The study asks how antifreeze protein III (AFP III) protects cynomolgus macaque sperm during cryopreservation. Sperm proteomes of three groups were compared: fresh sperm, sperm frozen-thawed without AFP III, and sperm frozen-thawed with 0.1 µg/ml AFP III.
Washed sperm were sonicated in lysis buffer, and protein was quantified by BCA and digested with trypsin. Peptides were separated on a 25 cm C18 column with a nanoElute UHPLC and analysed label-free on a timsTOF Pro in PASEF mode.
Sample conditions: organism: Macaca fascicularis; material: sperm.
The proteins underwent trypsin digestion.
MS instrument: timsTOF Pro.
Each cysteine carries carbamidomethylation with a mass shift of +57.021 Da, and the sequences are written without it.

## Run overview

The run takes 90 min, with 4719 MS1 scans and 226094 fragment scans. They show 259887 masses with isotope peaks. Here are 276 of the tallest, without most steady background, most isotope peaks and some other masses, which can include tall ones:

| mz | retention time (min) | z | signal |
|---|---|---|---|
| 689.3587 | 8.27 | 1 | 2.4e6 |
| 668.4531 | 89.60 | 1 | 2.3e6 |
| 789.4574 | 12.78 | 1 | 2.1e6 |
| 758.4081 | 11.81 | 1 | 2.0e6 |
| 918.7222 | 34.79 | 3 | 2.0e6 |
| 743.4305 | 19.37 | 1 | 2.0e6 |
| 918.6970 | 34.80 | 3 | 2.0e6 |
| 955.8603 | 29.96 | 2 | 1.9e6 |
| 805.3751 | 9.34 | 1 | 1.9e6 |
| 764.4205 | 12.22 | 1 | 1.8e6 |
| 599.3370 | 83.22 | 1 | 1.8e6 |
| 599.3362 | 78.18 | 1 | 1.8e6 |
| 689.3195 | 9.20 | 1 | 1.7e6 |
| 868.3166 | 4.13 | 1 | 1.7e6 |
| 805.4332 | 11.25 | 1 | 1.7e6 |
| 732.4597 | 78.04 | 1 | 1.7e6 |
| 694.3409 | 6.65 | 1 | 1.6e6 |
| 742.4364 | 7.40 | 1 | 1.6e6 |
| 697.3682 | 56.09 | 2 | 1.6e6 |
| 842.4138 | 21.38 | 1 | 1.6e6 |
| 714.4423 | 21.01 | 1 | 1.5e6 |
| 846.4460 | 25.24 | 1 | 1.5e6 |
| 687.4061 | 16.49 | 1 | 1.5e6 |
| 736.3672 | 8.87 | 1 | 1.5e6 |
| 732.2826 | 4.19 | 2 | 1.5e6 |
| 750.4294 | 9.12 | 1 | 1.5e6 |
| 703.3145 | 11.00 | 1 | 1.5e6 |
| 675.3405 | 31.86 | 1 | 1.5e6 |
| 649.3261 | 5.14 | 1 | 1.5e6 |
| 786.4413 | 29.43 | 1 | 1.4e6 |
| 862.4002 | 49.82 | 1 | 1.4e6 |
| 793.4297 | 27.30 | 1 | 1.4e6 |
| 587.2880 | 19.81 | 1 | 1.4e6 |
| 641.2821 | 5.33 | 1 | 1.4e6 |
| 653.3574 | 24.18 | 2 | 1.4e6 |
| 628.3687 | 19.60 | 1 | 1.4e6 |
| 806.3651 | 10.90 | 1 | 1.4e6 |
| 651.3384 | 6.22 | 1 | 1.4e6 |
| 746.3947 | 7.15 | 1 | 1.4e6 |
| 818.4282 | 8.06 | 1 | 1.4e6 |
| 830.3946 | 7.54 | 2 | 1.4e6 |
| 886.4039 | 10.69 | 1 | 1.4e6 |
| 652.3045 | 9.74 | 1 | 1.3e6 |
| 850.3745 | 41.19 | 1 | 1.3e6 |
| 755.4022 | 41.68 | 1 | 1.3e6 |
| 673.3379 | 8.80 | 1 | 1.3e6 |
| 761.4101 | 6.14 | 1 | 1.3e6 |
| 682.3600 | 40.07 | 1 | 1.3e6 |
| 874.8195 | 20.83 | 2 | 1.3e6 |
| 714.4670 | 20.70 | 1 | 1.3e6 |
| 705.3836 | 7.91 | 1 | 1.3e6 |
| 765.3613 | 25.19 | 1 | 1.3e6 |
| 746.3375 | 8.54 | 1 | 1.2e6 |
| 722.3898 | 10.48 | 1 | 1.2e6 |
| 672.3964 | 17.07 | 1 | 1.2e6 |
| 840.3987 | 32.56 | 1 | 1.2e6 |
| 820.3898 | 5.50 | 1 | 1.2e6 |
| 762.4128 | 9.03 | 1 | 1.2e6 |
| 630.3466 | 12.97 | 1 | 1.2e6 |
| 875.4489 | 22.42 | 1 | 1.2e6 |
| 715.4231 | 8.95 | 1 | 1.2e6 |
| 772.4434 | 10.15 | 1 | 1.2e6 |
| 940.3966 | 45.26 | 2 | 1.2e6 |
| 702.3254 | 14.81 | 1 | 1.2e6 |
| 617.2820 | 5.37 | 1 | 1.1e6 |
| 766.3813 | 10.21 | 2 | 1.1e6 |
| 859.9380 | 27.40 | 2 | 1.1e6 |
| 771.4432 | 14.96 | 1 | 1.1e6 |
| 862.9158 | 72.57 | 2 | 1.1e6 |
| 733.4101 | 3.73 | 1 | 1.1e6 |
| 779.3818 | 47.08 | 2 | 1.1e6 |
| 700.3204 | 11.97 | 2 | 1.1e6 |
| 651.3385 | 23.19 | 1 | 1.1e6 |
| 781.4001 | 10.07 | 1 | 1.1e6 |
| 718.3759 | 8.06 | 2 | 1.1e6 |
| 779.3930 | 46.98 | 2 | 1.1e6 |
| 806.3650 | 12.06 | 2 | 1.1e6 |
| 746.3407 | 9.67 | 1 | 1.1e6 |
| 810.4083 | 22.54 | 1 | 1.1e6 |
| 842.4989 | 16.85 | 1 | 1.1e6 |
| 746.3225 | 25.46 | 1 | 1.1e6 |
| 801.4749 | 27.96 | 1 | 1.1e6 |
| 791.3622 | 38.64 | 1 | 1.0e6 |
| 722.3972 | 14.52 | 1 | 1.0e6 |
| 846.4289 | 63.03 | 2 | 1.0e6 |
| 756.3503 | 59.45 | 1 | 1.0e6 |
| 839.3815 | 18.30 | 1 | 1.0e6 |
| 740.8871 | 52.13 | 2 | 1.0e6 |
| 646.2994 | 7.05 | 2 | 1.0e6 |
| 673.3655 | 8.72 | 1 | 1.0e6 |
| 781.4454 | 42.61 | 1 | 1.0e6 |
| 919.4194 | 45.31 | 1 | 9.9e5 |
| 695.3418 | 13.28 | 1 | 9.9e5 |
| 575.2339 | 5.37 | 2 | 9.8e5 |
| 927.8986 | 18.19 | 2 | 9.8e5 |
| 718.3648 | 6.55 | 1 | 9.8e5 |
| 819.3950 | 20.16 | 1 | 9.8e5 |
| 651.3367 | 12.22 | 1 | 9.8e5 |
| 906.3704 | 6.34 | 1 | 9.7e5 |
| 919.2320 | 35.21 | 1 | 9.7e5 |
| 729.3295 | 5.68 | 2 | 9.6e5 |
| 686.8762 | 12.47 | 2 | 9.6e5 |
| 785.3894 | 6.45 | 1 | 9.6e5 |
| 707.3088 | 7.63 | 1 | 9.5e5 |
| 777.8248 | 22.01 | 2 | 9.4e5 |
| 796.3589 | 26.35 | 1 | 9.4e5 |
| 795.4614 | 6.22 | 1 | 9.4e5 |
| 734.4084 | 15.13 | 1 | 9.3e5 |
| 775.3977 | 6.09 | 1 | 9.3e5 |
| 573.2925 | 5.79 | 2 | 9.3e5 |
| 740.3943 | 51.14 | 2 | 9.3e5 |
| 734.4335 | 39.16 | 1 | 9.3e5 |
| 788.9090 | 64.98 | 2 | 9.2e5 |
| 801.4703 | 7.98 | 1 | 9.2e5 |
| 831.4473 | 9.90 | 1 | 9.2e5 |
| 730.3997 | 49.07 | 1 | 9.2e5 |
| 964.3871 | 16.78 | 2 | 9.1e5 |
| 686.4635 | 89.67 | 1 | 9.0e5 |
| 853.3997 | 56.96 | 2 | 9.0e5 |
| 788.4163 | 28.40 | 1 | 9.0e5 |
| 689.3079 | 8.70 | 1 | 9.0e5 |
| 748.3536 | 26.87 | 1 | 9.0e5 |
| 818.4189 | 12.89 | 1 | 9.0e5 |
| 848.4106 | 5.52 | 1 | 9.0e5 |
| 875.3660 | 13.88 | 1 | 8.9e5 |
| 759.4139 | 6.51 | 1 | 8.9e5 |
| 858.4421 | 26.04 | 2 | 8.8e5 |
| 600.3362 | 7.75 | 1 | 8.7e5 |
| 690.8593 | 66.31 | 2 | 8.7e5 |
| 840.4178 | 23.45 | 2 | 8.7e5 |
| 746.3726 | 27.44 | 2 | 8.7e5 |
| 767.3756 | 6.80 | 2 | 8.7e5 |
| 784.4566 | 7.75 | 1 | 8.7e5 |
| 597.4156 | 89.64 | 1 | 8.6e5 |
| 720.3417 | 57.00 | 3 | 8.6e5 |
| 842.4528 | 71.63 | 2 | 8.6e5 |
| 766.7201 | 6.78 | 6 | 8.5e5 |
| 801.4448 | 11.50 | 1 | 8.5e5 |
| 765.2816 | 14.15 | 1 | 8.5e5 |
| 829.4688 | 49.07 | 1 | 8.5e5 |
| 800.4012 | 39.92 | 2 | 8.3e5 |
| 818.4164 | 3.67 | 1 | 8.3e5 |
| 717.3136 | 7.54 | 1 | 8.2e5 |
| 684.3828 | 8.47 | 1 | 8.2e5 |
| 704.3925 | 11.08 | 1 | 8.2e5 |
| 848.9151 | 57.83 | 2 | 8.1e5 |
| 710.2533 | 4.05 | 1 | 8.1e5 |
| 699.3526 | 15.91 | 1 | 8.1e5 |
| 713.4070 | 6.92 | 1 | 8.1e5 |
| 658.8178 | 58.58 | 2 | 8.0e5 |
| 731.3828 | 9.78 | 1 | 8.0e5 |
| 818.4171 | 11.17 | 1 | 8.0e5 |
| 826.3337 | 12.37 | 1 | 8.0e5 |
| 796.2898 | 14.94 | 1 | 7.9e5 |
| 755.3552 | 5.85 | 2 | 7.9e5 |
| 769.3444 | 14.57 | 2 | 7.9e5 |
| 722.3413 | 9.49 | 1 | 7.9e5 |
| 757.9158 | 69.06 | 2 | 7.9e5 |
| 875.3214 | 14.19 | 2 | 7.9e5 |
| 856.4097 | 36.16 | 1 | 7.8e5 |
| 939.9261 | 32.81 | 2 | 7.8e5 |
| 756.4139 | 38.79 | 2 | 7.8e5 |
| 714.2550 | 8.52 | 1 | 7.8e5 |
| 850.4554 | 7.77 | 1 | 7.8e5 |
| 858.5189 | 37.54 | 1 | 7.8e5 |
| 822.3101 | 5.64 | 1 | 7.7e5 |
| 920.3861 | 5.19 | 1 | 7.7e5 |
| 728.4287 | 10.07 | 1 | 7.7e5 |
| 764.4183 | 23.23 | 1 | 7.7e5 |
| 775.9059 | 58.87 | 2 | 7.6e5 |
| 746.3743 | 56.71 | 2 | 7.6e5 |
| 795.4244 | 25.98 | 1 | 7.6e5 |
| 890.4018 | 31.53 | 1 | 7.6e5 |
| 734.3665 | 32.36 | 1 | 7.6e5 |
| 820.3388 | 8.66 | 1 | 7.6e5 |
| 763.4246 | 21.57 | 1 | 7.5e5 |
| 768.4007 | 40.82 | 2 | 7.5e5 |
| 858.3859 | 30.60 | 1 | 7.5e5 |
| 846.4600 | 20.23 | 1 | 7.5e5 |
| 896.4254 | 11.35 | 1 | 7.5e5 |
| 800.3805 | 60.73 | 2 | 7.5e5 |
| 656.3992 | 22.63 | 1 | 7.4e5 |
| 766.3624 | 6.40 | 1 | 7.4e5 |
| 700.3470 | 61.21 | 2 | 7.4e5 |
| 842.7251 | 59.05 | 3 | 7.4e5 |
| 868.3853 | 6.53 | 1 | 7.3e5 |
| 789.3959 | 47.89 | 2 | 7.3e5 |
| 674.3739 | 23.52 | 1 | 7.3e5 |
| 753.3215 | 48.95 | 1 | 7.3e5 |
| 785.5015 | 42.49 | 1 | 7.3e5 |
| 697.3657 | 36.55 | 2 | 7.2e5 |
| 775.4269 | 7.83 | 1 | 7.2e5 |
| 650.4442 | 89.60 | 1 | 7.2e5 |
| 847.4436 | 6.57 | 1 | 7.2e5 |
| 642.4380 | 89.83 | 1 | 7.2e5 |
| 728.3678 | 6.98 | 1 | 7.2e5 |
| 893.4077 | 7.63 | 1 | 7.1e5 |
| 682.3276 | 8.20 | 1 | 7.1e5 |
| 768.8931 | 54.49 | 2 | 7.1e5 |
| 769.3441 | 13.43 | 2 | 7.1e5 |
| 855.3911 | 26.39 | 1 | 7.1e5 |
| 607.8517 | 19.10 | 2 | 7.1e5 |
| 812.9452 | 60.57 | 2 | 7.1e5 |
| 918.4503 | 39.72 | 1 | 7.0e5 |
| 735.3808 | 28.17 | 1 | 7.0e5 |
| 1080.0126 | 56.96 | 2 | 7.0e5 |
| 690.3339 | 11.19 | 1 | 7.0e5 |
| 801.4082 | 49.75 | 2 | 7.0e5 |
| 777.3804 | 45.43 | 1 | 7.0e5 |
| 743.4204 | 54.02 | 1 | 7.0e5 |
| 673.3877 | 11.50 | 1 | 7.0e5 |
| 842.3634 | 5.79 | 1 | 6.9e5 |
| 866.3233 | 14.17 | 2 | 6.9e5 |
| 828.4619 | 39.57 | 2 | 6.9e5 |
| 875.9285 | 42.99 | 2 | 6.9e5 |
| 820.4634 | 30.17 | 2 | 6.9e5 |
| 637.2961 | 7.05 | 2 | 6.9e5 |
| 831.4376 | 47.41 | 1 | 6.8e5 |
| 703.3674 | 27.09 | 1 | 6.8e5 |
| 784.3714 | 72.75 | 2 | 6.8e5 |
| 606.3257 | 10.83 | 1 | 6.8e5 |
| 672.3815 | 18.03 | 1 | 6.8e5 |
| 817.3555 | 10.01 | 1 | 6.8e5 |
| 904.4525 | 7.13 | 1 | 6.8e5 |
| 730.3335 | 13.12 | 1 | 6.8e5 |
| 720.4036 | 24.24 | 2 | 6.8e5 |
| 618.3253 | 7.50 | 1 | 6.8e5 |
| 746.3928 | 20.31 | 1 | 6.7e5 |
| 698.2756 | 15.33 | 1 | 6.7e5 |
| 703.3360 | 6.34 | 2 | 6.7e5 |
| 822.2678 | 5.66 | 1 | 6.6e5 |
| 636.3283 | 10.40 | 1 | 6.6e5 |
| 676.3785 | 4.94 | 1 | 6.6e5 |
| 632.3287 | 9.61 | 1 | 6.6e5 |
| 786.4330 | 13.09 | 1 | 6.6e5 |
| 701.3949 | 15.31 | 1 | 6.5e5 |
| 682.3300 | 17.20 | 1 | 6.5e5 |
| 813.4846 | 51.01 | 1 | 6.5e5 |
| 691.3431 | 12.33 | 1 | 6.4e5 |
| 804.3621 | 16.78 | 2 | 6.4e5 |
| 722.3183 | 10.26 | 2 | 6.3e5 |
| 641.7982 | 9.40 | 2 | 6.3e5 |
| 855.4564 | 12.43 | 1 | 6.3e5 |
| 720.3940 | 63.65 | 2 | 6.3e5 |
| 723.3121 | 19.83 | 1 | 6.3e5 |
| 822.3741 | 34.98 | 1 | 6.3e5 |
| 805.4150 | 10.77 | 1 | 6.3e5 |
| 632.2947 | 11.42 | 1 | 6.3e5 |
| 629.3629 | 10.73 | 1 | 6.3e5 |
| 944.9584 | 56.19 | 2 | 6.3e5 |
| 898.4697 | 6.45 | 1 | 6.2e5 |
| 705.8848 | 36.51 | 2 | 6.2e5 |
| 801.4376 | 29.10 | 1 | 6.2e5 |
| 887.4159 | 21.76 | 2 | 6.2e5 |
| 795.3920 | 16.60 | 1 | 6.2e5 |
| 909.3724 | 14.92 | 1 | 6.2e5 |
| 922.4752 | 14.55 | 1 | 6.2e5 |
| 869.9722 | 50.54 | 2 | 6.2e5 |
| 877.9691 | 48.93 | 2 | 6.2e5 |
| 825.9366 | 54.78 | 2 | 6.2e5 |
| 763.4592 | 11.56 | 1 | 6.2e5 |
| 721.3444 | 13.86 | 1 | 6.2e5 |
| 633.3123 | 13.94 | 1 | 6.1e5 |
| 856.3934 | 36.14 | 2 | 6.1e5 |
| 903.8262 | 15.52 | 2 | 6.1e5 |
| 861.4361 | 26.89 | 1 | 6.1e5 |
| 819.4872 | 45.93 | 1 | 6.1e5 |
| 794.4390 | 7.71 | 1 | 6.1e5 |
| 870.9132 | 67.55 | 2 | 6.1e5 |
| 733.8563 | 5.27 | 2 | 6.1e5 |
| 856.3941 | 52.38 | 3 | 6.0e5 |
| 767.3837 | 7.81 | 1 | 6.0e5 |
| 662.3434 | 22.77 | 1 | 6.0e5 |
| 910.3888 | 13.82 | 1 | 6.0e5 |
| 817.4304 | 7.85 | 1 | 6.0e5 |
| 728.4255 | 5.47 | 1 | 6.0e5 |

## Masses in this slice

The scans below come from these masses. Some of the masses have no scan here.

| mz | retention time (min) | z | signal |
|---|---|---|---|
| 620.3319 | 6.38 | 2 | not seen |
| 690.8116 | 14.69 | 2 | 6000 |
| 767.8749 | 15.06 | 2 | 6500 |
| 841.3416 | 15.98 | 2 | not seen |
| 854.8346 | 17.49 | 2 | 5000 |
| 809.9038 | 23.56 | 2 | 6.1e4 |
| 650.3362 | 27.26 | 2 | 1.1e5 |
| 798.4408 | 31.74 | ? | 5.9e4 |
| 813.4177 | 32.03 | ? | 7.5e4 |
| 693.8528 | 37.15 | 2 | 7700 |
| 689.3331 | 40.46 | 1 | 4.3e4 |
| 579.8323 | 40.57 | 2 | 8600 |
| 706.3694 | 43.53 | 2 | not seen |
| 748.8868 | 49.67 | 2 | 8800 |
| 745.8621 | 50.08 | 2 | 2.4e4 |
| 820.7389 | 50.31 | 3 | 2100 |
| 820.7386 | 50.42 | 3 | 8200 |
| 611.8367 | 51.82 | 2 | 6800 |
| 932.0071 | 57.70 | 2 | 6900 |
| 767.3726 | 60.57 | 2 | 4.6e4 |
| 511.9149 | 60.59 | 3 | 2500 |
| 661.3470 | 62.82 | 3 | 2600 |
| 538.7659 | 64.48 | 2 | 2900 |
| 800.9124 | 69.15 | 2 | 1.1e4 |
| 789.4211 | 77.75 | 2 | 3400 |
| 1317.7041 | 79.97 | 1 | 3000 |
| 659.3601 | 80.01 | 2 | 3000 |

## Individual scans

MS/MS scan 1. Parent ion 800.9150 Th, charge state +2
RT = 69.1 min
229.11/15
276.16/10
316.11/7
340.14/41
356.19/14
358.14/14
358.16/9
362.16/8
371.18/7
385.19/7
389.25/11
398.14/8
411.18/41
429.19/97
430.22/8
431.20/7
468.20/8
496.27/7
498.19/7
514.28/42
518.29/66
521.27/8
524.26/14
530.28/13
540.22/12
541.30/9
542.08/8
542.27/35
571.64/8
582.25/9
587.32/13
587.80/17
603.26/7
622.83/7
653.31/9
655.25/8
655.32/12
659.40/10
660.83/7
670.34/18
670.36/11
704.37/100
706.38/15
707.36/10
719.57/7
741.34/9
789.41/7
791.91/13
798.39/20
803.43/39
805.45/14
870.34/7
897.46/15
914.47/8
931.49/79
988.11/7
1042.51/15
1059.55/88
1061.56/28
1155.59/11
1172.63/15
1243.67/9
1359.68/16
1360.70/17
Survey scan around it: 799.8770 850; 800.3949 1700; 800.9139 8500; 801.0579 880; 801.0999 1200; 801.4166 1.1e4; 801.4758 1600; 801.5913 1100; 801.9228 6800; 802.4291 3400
Best hit: ELDALQQVWEITR, 99%
Marked peaks: 229.11: internal LD, 276.16: y2+, 340.14: b3-H2O+, 356.19: internal QQV, 358.16: b3+, 389.25: y3+, 411.18: b4-H2O+, 429.19: b4+, 518.29: y4+, 521.27: y8-H2O++, 524.26: b5-H2O+, 530.28: y8++, 542.27: b5+, 653.31: b6-NH3+, 670.34: b6+, 704.37: y5+, 791.91: precursor-H2O++, 798.39: b7+, 803.43: y6+, 897.46: b8+, 914.47: y7-NH3+, 931.49: y7+, 1042.51: y8-NH3+, 1059.55: y8+, 1172.63: y9+, 1243.67: y10+

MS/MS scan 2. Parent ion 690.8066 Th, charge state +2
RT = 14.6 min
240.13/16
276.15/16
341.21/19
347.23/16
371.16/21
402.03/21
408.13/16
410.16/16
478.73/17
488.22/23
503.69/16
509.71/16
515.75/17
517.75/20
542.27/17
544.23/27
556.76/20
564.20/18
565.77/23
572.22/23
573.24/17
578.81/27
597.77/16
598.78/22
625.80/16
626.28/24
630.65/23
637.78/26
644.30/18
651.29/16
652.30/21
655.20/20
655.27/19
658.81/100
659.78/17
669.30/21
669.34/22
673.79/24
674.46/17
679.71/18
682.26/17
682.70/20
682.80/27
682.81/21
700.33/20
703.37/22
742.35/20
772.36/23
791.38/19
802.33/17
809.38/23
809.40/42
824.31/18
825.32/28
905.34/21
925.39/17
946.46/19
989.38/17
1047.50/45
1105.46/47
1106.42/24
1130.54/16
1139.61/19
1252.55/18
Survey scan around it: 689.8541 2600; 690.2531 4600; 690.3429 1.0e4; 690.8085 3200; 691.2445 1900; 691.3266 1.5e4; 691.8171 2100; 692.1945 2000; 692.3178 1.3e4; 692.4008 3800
Best hit: WM[+15.9949]THGEFTVEK, 99%
Marked peaks: 276.15: y2+, 503.69: b8++, 515.75: y9-NH3++, 544.23: b9-H2O++, 565.77: y10-CH4SO++, 572.22: b4+, 597.77: y10++, 658.81: precursor-CH4SO++, 791.38: y7-H2O+, 809.40: y7+, 905.34: b7+, 946.46: y8+, 1047.50: y9+, 1105.46: b9+

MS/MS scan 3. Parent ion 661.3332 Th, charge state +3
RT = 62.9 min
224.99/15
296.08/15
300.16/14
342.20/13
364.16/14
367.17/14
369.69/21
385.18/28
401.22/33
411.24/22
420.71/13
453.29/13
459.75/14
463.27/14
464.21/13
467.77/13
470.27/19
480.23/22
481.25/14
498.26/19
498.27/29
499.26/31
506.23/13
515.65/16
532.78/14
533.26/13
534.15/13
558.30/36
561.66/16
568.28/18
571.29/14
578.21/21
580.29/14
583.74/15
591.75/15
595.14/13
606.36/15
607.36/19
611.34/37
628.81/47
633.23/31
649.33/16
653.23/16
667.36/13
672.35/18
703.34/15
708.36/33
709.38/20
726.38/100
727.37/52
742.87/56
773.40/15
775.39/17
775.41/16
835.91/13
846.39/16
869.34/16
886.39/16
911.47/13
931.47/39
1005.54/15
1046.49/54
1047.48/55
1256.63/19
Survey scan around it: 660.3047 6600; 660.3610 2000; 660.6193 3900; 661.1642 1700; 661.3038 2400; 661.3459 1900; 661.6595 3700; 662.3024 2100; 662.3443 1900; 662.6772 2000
Best hit: PTWIIDPIDGTTNFVHR, 99%
Marked peaks: 342.20: internal IID, 367.17: b3-H2O+, 385.18: b3+, 401.22: internal TWI, 411.24: y3+, 470.27: a4+, 498.27: b4+, 558.30: y4+, 571.29: y10-H2O++, 580.29: y10++, 611.34: b5+, 628.81: y11++, 672.35: y5+, 708.36: b6-H2O+, 726.38: b6+, 742.87: y13++, 773.40: y6+, 931.47: y8+, 1046.49: y9+, 1047.48: y9+ iso1, 1256.63: y11+

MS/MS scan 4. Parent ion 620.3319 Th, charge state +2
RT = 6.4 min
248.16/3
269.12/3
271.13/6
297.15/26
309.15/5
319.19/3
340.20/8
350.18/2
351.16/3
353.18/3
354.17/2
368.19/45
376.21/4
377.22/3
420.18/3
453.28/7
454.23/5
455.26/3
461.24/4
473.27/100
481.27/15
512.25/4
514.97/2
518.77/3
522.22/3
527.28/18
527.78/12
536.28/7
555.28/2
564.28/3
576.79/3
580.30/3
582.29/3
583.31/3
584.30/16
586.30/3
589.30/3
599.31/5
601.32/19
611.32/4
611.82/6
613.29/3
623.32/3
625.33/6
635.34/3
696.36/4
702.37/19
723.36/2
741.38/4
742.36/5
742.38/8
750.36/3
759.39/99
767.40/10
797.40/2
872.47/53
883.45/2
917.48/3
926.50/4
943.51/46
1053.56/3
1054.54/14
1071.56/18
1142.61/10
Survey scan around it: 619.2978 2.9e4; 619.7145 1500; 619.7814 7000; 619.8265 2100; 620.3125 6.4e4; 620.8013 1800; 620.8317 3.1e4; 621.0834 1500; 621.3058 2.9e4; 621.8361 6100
Best hit: PAQAIGTQPGATK, 99%
Marked peaks: 248.16: y2+, 271.13: internal AQA, 297.15: b3+, 319.19: y3+, 340.20: a4+, 350.18: b4-H2O+, 351.16: b4-NH3+, 354.17: internal QPGA, 368.19: b4+, 376.21: y4+, 453.28: a5+, 455.26: y5-H2O+, 473.27: y5+, 481.27: b5+, 527.28: y11-H2O++, 527.78: y11-NH3++, 536.28: y11++, 583.31: y6-H2O+, 584.30: y6-NH3+, 601.32: y6+, 611.32: precursor-H2O++, 611.82: precursor-NH3++, 702.37: y7+, 741.38: y8-H2O+, 742.36: y8-NH3+, 750.36: b8-NH3+, 759.39: y8+, 767.40: b8+, 872.47: y9+, 943.51: y10+, 1053.56: y11-H2O+, 1054.54: y11-NH3+, 1071.56: y11+, 1142.61: y12+

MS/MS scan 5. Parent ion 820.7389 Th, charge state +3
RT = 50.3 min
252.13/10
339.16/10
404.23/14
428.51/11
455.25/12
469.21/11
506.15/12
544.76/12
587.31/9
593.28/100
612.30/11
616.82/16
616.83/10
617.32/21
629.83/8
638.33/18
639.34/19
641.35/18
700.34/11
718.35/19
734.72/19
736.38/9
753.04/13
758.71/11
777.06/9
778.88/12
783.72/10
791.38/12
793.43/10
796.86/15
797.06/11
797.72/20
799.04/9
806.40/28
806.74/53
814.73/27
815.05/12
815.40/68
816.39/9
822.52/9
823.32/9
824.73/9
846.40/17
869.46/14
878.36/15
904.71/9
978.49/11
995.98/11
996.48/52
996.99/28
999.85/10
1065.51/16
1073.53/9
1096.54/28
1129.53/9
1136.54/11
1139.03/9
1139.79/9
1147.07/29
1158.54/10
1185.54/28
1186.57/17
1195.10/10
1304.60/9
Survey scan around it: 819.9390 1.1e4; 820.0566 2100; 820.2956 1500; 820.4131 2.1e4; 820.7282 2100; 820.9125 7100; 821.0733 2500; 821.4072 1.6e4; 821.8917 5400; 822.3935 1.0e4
Best hit: APTSIK[+43.0058]EVYKDPPLCAWEANK, 35%
Marked peaks: 252.13: b3-H2O+, 339.16: b4-H2O+, 544.76: y9++, 593.28: y10++, 638.33: b11++, 700.34: y6-H2O+, 718.35: y6+, 814.73: precursor-H2O+++, 995.98: y16++, 1186.57: y20-NH3++, 1195.10: y20++

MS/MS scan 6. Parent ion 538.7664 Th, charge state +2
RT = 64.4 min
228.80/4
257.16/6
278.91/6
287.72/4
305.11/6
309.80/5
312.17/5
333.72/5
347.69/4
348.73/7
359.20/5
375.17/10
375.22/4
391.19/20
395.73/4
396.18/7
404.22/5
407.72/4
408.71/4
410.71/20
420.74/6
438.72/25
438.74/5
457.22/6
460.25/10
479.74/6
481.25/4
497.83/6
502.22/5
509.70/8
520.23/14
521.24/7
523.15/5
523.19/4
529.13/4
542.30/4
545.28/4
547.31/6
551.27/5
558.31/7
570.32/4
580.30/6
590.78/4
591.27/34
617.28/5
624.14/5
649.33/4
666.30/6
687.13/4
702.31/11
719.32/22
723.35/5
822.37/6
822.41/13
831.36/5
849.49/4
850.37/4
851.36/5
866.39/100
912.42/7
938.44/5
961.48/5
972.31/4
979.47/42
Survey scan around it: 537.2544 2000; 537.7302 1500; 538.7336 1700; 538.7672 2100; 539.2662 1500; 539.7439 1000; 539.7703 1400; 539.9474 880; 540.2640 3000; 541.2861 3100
Best hit: PLFQAETDR, 99%
Marked peaks: 391.19: y3+, 460.25: internal LFQA, 502.22: y4-H2O+, 520.23: y4+, 591.27: y5+, 702.31: y6-NH3+, 719.32: y6+, 866.39: y7+, 961.48: y8-H2O+, 979.47: y8+

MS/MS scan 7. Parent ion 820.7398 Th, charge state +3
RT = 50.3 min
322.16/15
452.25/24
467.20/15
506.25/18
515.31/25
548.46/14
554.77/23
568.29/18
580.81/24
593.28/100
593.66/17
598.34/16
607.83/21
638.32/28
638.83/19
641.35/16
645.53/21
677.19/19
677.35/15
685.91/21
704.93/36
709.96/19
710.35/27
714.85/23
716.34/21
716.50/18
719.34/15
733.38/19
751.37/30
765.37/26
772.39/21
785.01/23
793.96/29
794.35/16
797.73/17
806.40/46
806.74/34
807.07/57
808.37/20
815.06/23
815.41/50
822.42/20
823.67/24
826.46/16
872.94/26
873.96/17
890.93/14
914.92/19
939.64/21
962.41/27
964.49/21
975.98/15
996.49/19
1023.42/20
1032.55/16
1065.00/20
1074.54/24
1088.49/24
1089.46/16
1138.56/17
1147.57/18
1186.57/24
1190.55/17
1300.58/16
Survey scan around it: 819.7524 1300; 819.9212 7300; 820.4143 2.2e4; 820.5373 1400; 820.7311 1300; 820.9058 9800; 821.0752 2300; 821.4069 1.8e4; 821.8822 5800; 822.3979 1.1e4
Best hit: not identified

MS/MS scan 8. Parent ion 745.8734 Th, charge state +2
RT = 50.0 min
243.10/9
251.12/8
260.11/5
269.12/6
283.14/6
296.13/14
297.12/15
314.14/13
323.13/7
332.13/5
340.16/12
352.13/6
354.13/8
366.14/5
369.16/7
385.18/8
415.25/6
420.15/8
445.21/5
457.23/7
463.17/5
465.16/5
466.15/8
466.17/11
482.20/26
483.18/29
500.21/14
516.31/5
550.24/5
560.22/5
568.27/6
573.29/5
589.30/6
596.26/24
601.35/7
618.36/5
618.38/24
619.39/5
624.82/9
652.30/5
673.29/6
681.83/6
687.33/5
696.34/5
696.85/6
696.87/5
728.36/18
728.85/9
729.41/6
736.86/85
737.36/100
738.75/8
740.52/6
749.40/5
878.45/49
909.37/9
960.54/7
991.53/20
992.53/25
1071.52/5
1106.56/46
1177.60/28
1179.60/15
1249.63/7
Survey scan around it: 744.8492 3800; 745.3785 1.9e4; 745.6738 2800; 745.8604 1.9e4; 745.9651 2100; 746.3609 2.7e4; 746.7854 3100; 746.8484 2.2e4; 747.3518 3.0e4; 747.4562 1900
Best hit: QNAADIMEAMLKR, 99%
Marked peaks: 243.10: b2+, 296.13: b3-H2O+, 297.12: b3-NH3+, 314.14: b3+, 332.13: internal MEA, 385.18: b4+, 482.20: b5-H2O+, 483.18: b5-NH3+, 500.21: b5+, 589.30: y10++, 596.26: b6-NH3+, 618.38: y5+, 624.82: y11++, 681.83: y12++, 729.41: y6-H2O+, 736.86: precursor-H2O++, 737.36: precursor-NH3++, 878.45: y7+, 991.53: y8+, 1106.56: y9+, 1177.60: y10+

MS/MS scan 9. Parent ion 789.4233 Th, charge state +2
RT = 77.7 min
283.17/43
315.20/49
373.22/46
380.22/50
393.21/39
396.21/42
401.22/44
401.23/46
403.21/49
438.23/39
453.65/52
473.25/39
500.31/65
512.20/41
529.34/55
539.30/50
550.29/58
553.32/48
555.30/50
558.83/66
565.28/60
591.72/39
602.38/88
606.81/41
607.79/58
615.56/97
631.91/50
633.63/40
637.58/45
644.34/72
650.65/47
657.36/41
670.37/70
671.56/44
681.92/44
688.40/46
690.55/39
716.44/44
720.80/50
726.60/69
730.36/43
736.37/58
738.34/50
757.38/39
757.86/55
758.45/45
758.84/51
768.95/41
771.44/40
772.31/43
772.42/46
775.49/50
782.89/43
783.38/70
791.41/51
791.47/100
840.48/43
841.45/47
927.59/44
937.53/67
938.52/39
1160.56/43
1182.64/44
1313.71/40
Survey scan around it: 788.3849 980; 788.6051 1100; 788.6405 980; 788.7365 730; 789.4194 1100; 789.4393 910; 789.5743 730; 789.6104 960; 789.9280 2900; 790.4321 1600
Best hit: LMVTGAAPVSATVLTF, 60%
Marked peaks: 380.22: y3+, 555.30: b6-H2O+, 644.34: b7+, 840.48: b9+

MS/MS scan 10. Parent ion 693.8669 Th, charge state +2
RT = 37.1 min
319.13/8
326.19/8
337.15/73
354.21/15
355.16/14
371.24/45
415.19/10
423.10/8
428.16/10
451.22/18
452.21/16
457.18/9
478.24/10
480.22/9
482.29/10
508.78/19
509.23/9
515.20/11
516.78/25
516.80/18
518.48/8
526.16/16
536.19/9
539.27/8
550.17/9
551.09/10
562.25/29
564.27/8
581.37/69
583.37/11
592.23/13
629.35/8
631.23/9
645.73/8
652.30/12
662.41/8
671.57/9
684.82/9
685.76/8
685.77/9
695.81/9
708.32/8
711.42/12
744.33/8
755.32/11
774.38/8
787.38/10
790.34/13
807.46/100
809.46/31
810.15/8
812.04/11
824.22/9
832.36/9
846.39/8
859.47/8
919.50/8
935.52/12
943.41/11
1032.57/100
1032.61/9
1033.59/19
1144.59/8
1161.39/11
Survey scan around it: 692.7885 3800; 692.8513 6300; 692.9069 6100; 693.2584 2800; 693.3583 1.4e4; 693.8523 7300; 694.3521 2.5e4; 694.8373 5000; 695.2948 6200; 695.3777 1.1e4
Best hit: EPQPQPEPIPVR, 99%
Marked peaks: 337.15: b3-H2O+, 354.21: y3-NH3+, 355.16: b3+, 371.24: y3+, 452.21: b4+, 516.78: y9++, 562.25: b5-H2O+, 581.37: y5+, 807.46: y7+, 935.52: y8+, 1032.57: y9+

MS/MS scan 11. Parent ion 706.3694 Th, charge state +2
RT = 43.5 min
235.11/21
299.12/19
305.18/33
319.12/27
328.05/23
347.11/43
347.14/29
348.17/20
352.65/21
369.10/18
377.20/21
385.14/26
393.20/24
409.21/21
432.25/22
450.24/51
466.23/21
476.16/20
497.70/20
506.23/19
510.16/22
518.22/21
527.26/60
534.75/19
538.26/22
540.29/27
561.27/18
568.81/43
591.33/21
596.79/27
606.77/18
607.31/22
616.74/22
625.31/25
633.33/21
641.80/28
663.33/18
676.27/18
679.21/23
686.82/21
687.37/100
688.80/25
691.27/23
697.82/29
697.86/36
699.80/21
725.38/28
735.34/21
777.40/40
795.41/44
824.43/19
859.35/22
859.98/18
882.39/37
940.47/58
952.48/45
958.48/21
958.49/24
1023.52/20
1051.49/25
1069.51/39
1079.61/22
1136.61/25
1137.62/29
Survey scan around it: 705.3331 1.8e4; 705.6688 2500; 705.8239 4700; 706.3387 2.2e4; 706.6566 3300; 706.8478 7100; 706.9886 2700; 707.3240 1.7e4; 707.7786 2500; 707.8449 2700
Best hit: FQALQHPWVTGK, 50%
Marked peaks: 305.18: y3+, 568.81: y10++, 633.33: b11++, 687.37: y6+, 697.86: precursor-NH3++, 725.38: b6+, 824.43: y7+, 952.48: y8+, 1136.61: y10+, 1137.62: y10+ iso1

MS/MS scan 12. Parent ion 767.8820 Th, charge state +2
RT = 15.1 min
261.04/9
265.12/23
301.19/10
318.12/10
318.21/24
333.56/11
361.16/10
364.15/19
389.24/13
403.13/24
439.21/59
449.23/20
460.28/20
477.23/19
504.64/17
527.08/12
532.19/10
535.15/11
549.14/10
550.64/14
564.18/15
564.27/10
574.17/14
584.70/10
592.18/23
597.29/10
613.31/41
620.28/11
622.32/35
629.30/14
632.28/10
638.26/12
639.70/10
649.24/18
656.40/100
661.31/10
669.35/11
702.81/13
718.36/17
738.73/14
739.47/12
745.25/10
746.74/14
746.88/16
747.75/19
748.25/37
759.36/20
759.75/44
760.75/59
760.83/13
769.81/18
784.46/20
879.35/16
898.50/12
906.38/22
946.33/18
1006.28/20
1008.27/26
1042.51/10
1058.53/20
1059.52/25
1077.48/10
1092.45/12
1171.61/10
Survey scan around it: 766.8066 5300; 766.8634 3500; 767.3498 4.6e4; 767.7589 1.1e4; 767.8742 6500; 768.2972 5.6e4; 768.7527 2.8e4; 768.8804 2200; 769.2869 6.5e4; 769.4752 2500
Best hit: YEAICNQPVAAK[+43.0058]K, 85% or YEAICNQPVAAKK[+43.0058], 5%
Marked peaks (best match): 265.12: a2+, 301.19: y2-NH3+, 318.21: y2+, 364.15: b3+, 389.24: y3+, 403.13: internal CNQ, 449.23: a4+, 460.28: y4+, 477.23: b4+, 613.31: y11-NH3++, 656.40: y6+, 759.36: precursor-NH3++, 784.46: y7+, 879.35: b7+, 898.50: y8+, 1058.53: y9+, 1171.61: y10+

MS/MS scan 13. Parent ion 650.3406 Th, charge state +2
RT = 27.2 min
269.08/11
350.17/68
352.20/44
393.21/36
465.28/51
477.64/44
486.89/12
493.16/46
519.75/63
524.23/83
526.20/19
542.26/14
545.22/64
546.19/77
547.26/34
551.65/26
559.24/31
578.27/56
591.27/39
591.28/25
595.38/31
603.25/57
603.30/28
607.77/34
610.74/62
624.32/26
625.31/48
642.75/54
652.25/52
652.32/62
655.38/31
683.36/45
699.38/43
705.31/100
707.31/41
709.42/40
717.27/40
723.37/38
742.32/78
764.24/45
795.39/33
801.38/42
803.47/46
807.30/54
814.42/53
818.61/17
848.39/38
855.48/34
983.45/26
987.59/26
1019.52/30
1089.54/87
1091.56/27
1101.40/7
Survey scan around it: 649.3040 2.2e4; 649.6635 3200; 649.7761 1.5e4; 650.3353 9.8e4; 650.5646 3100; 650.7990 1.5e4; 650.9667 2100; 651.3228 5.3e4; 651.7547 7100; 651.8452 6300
Best hit: PLASLLNNTDNK, 55%
Marked peaks: 591.27: y5+, 705.31: y6+, 709.42: b7+, 1089.54: y10+

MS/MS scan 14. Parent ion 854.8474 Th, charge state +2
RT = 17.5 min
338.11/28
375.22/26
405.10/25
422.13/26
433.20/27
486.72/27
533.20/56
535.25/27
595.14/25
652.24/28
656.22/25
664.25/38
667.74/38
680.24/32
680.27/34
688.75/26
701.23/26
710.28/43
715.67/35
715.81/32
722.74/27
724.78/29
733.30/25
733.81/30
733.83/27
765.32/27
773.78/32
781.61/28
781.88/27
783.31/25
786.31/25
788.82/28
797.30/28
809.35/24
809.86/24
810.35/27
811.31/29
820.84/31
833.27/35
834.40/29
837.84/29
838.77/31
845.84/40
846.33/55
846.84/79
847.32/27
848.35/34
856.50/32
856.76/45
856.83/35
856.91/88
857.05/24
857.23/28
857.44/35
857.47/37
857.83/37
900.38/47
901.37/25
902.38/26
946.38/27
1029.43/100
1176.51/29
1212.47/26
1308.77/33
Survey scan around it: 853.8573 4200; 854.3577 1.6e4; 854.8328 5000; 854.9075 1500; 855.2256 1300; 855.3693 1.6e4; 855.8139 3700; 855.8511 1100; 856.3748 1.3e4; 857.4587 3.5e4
Best hit: DECKFEHNNCLDK, 99%
Marked peaks: 375.22: y3+, 405.10: b3+, 533.20: b4+, 535.25: y4+, 667.74: b10++, 680.27: b5+, 788.82: y12-NH3++, 845.84: precursor-H2O++, 846.33: precursor-NH3++, 846.84: precursor-NH3++ iso1, 900.38: y7+, 1029.43: y8+, 1176.51: y9+

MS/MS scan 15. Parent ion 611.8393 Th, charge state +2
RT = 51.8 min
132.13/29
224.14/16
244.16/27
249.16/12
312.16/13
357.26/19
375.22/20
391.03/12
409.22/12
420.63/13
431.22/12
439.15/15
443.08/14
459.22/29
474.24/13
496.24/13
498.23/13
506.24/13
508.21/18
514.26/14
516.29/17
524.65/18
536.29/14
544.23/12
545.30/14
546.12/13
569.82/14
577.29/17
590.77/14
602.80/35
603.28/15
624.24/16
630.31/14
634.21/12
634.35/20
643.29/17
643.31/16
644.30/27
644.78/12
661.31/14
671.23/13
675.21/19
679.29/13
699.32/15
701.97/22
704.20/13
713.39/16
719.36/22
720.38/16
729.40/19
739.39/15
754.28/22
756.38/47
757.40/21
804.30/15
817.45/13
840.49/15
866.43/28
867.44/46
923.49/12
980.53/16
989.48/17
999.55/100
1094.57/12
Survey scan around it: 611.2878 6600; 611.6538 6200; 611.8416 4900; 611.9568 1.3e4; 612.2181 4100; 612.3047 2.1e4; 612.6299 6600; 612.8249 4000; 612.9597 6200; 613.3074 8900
Best hit: unknown

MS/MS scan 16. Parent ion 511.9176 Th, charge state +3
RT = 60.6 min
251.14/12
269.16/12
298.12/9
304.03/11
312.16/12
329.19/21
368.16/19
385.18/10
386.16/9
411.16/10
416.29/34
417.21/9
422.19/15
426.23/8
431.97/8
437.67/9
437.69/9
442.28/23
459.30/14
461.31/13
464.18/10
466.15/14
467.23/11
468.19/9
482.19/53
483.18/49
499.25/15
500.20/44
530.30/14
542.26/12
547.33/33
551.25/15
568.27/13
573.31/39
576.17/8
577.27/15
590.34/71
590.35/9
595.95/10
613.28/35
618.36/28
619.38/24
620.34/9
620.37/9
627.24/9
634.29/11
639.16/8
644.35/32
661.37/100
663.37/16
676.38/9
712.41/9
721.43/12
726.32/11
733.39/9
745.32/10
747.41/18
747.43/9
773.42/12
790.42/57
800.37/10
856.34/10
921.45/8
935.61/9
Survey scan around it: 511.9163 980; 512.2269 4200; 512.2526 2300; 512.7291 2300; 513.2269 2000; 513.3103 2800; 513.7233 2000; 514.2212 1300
Compared with scan 8, this peptide measures about 43.00 Da heavier. Shared peaks include scan 8's b4+ and b5+. Shifted by that mass: that scan's y5+ to 661.37, y7+ to 921.45.
Best hit: QNAADIMEAMLK[+43.0058]R, 90%
Marked peaks: 329.19: y2-NH3+, 368.16: b4-NH3+, 385.18: b4+, 442.28: y3-NH3+, 459.30: y3+, 482.19: b5-H2O+, 483.18: b5-NH3+, 500.20: b5+, 573.31: y4-NH3+, 590.34: y4+, 613.28: b6+, 644.35: y5-NH3+, 661.37: y5+, 726.32: b7-H2O+, 790.42: y6+, 856.34: b8-NH3+, 921.45: y7+

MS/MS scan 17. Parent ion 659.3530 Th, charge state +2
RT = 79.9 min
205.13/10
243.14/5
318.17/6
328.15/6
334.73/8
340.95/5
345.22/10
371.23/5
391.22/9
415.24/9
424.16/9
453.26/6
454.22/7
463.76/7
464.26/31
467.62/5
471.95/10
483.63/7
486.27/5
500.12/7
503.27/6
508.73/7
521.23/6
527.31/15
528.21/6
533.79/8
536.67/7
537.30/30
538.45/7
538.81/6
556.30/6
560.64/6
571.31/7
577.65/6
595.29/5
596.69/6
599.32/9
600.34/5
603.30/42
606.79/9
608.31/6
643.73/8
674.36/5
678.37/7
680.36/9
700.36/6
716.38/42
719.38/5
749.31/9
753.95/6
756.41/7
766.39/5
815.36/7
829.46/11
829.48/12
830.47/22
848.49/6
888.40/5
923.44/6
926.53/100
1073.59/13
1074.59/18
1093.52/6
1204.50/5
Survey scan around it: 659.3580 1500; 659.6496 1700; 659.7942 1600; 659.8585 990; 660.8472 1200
Best hit: MLFPLLEELGR, 90%
Marked peaks: 345.22: y3+, 415.24: y7++, 453.26: internal PLLE, 463.76: y8++, 537.30: y9++, 603.30: y5+, 716.38: y6+, 829.48: y7+, 926.53: y8+, 1073.59: y9+

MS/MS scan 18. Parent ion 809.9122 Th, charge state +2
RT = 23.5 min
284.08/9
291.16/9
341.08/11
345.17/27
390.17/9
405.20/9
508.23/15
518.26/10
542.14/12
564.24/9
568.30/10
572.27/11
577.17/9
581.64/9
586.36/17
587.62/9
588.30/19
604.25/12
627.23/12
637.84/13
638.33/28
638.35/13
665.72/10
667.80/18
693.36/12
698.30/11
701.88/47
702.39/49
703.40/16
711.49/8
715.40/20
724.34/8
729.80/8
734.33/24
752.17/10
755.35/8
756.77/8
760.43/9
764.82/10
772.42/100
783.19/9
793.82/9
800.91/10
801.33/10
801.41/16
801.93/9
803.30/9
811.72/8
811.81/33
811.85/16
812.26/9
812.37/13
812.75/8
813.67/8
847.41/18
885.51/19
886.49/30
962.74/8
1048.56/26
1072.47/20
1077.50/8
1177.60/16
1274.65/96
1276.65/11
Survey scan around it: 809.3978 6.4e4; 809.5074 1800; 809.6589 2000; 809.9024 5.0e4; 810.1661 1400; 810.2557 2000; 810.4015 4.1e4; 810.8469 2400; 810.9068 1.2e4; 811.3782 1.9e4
Best hit: SEKPEYIGEAQVLR, 99%
Marked peaks: 345.17: b3+, 508.23: b9-H2O++, 518.26: internal KPEY, 586.36: y5+, 637.84: y11++, 638.35: y11++ iso1, 693.36: y12-NH3++, 701.88: y12++, 702.39: y12++ iso1, 715.40: y6+, 734.33: b6+, 772.42: y7+, 800.91: precursor-H2O++, 801.41: precursor-NH3++, 847.41: b7+, 885.51: y8+, 1048.56: y9+, 1177.60: y10+, 1274.65: y11+

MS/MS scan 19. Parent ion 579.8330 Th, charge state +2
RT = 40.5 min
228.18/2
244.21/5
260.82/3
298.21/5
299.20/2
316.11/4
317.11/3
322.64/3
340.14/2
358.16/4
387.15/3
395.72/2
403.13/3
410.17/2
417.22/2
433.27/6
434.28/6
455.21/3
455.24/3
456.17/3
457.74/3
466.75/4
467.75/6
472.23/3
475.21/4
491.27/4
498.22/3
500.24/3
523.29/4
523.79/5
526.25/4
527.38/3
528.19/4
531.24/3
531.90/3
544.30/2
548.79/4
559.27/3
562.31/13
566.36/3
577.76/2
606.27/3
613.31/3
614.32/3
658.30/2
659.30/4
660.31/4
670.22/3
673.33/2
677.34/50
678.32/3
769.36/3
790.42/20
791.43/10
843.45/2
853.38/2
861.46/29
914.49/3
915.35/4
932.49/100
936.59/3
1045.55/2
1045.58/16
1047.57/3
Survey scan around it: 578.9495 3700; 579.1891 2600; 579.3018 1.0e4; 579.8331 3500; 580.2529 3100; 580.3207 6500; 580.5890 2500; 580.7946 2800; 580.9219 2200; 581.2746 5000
Best hit: ILAAIDEASKK, 99%
Marked peaks: 298.21: b3+, 358.16: internal IDE, 395.72: y7++, 433.27: y4+, 457.74: y9-H2O++, 466.75: y9++, 523.29: y10++, 523.79: y10++ iso1, 544.30: y5-H2O+, 562.31: y5+, 660.31: y6-NH3+, 677.34: y6+, 790.42: y7+, 843.45: y8-H2O+, 861.46: y8+, 914.49: y9-H2O+, 932.49: y9+, 1045.58: y10+

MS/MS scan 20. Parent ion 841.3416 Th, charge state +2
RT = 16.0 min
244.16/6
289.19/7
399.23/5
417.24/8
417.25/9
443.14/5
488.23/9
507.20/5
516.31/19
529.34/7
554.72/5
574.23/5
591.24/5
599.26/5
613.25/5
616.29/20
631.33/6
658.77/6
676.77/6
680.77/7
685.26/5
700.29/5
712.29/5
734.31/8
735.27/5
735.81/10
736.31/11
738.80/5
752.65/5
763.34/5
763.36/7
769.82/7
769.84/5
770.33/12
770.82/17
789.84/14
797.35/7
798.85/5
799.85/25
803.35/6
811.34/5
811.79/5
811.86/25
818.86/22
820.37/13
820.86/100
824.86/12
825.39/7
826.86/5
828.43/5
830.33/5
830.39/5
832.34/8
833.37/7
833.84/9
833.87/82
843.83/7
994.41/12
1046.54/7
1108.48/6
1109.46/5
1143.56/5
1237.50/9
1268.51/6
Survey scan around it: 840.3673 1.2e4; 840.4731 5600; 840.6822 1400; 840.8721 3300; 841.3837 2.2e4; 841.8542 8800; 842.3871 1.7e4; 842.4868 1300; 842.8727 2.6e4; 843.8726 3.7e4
Best hit: ISEDENCAFQEDPK, 90%
Marked peaks: 244.16: y2+, 488.23: y4+, 574.23: b5+, 616.29: y5+, 676.77: y11++, 763.36: y6+, 832.34: precursor-H2O++, 1108.48: y9+, 1237.50: y10+

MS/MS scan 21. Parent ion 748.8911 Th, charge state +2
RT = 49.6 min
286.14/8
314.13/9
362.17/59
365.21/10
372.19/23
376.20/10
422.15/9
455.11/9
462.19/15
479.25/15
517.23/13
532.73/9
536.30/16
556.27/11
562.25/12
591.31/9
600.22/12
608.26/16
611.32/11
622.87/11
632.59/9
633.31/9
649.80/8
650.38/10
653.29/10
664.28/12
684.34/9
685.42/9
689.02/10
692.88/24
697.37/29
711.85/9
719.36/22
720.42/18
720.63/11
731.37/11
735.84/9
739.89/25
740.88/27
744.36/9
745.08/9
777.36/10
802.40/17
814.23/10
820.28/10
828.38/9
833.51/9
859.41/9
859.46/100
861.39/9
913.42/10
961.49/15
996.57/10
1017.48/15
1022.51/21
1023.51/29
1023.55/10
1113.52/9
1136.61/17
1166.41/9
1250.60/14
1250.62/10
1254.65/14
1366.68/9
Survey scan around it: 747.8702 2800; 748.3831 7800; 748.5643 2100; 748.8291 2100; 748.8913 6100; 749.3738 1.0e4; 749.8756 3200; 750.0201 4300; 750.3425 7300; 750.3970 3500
Best hit: NKEEYLALIFEK, 90%
Marked peaks: 372.19: b3+, 536.30: y4+, 611.32: b10++, 664.28: b5+, 720.42: y6+, 739.89: precursor-H2O++, 777.36: b6+, 833.51: y7+, 961.49: b8+, 996.57: y8+, 1254.65: y10+

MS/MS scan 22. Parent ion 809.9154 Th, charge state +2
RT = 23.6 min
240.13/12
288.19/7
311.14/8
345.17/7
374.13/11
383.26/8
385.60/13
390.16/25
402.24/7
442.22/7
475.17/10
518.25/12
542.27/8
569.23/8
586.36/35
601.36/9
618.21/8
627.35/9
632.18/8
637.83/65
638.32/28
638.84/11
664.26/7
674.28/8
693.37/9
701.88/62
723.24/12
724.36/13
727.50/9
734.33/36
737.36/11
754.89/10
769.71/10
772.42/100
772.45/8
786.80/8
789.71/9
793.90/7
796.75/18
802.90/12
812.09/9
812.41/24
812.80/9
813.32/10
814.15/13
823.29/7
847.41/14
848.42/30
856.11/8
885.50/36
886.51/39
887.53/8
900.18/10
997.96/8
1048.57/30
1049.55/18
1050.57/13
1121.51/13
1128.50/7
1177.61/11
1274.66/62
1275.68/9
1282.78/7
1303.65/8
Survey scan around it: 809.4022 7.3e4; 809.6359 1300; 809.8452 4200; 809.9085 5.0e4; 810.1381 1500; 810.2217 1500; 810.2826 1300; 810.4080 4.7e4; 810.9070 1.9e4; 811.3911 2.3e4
Same precursor as scan 18 and at about the same time. Shared peaks include that scan's y5+, y7+, y8+, y9+, y10+, y11+, y11++ and y12++.
Best hit: SEKPEYIGEAQVLR, 99%
Marked peaks: 345.17: b3+, 390.16: internal PEY, 442.22: b4+, 518.25: internal KPEY, 586.36: y5+, 637.83: y11++, 693.37: y12-NH3++, 701.88: y12++, 734.33: b6+, 772.42: y7+, 847.41: b7+, 885.50: y8+, 886.51: y8+ iso1, 1048.57: y9+, 1177.61: y10+, 1274.66: y11+

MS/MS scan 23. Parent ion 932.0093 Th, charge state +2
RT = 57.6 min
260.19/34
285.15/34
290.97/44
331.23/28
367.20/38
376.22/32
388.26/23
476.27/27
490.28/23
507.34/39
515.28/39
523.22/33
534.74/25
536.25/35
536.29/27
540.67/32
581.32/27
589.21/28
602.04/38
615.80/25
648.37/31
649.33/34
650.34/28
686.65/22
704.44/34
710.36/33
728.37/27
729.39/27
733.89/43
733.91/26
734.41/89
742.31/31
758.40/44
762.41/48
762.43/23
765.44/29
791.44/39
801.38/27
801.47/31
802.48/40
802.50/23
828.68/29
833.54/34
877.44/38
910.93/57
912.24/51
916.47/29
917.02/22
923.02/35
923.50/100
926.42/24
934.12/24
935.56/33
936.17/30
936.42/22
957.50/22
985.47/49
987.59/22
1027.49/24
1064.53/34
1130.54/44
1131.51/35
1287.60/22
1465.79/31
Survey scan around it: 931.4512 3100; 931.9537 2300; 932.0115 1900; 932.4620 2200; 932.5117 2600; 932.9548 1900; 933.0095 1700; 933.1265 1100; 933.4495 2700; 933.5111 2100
Best hit: NLGLNHLDSVPTTLGALK, 60%
Marked peaks: 260.19: y2+, 285.15: b3+, 331.23: y3+, 388.26: y4+, 649.33: b6+, 729.39: b14-H2O++, 758.40: b15-NH3++, 762.43: b7+, 877.44: b8+, 923.02: precursor-H2O++, 923.50: precursor-NH3++, 1465.79: y14+

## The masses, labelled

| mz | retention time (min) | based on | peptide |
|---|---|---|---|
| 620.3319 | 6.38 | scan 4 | PAQAIGTQPGATK |
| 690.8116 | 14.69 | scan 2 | WM[+15.9949]THGEFTVEK |
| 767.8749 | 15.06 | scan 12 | YEAICNQPVAAK[+43.0058]K (site uncertain) |
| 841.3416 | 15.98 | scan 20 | ISEDENCAFQEDPK |
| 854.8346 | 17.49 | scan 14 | DECKFEHNNCLDK |
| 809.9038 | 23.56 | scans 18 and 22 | SEKPEYIGEAQVLR |
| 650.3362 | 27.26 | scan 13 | PLASLLNNTDNK (uncertain) |
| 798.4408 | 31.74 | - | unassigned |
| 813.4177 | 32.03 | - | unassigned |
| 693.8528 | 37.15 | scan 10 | EPQPQPEPIPVR |
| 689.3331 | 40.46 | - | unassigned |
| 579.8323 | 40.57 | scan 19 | ILAAIDEASKK |
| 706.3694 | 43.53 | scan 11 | FQALQHPWVTGK (only a guess) |
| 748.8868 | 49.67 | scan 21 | NKEEYLALIFEK |
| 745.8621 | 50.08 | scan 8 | QNAADIMEAMLKR |
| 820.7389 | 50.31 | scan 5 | APTSIK[+43.0058]EVYKDPPLCAWEANK (only a guess) |
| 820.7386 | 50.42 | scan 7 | unassigned |
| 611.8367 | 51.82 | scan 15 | unassigned |
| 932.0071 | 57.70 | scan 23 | NLGLNHLDSVPTTLGALK (uncertain) |
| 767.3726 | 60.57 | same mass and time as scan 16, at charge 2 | QNAADIMEAMLK[+43.0058]R |
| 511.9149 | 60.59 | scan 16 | QNAADIMEAMLK[+43.0058]R |
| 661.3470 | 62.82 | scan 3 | PTWIIDPIDGTTNFVHR |
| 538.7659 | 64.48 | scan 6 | PLFQAETDR |
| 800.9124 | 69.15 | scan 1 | ELDALQQVWEITR |
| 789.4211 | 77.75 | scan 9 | LMVTGAAPVSATVLTF (uncertain) |
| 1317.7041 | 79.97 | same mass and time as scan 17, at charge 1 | MLFPLLEELGR |
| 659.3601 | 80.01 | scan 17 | MLFPLLEELGR |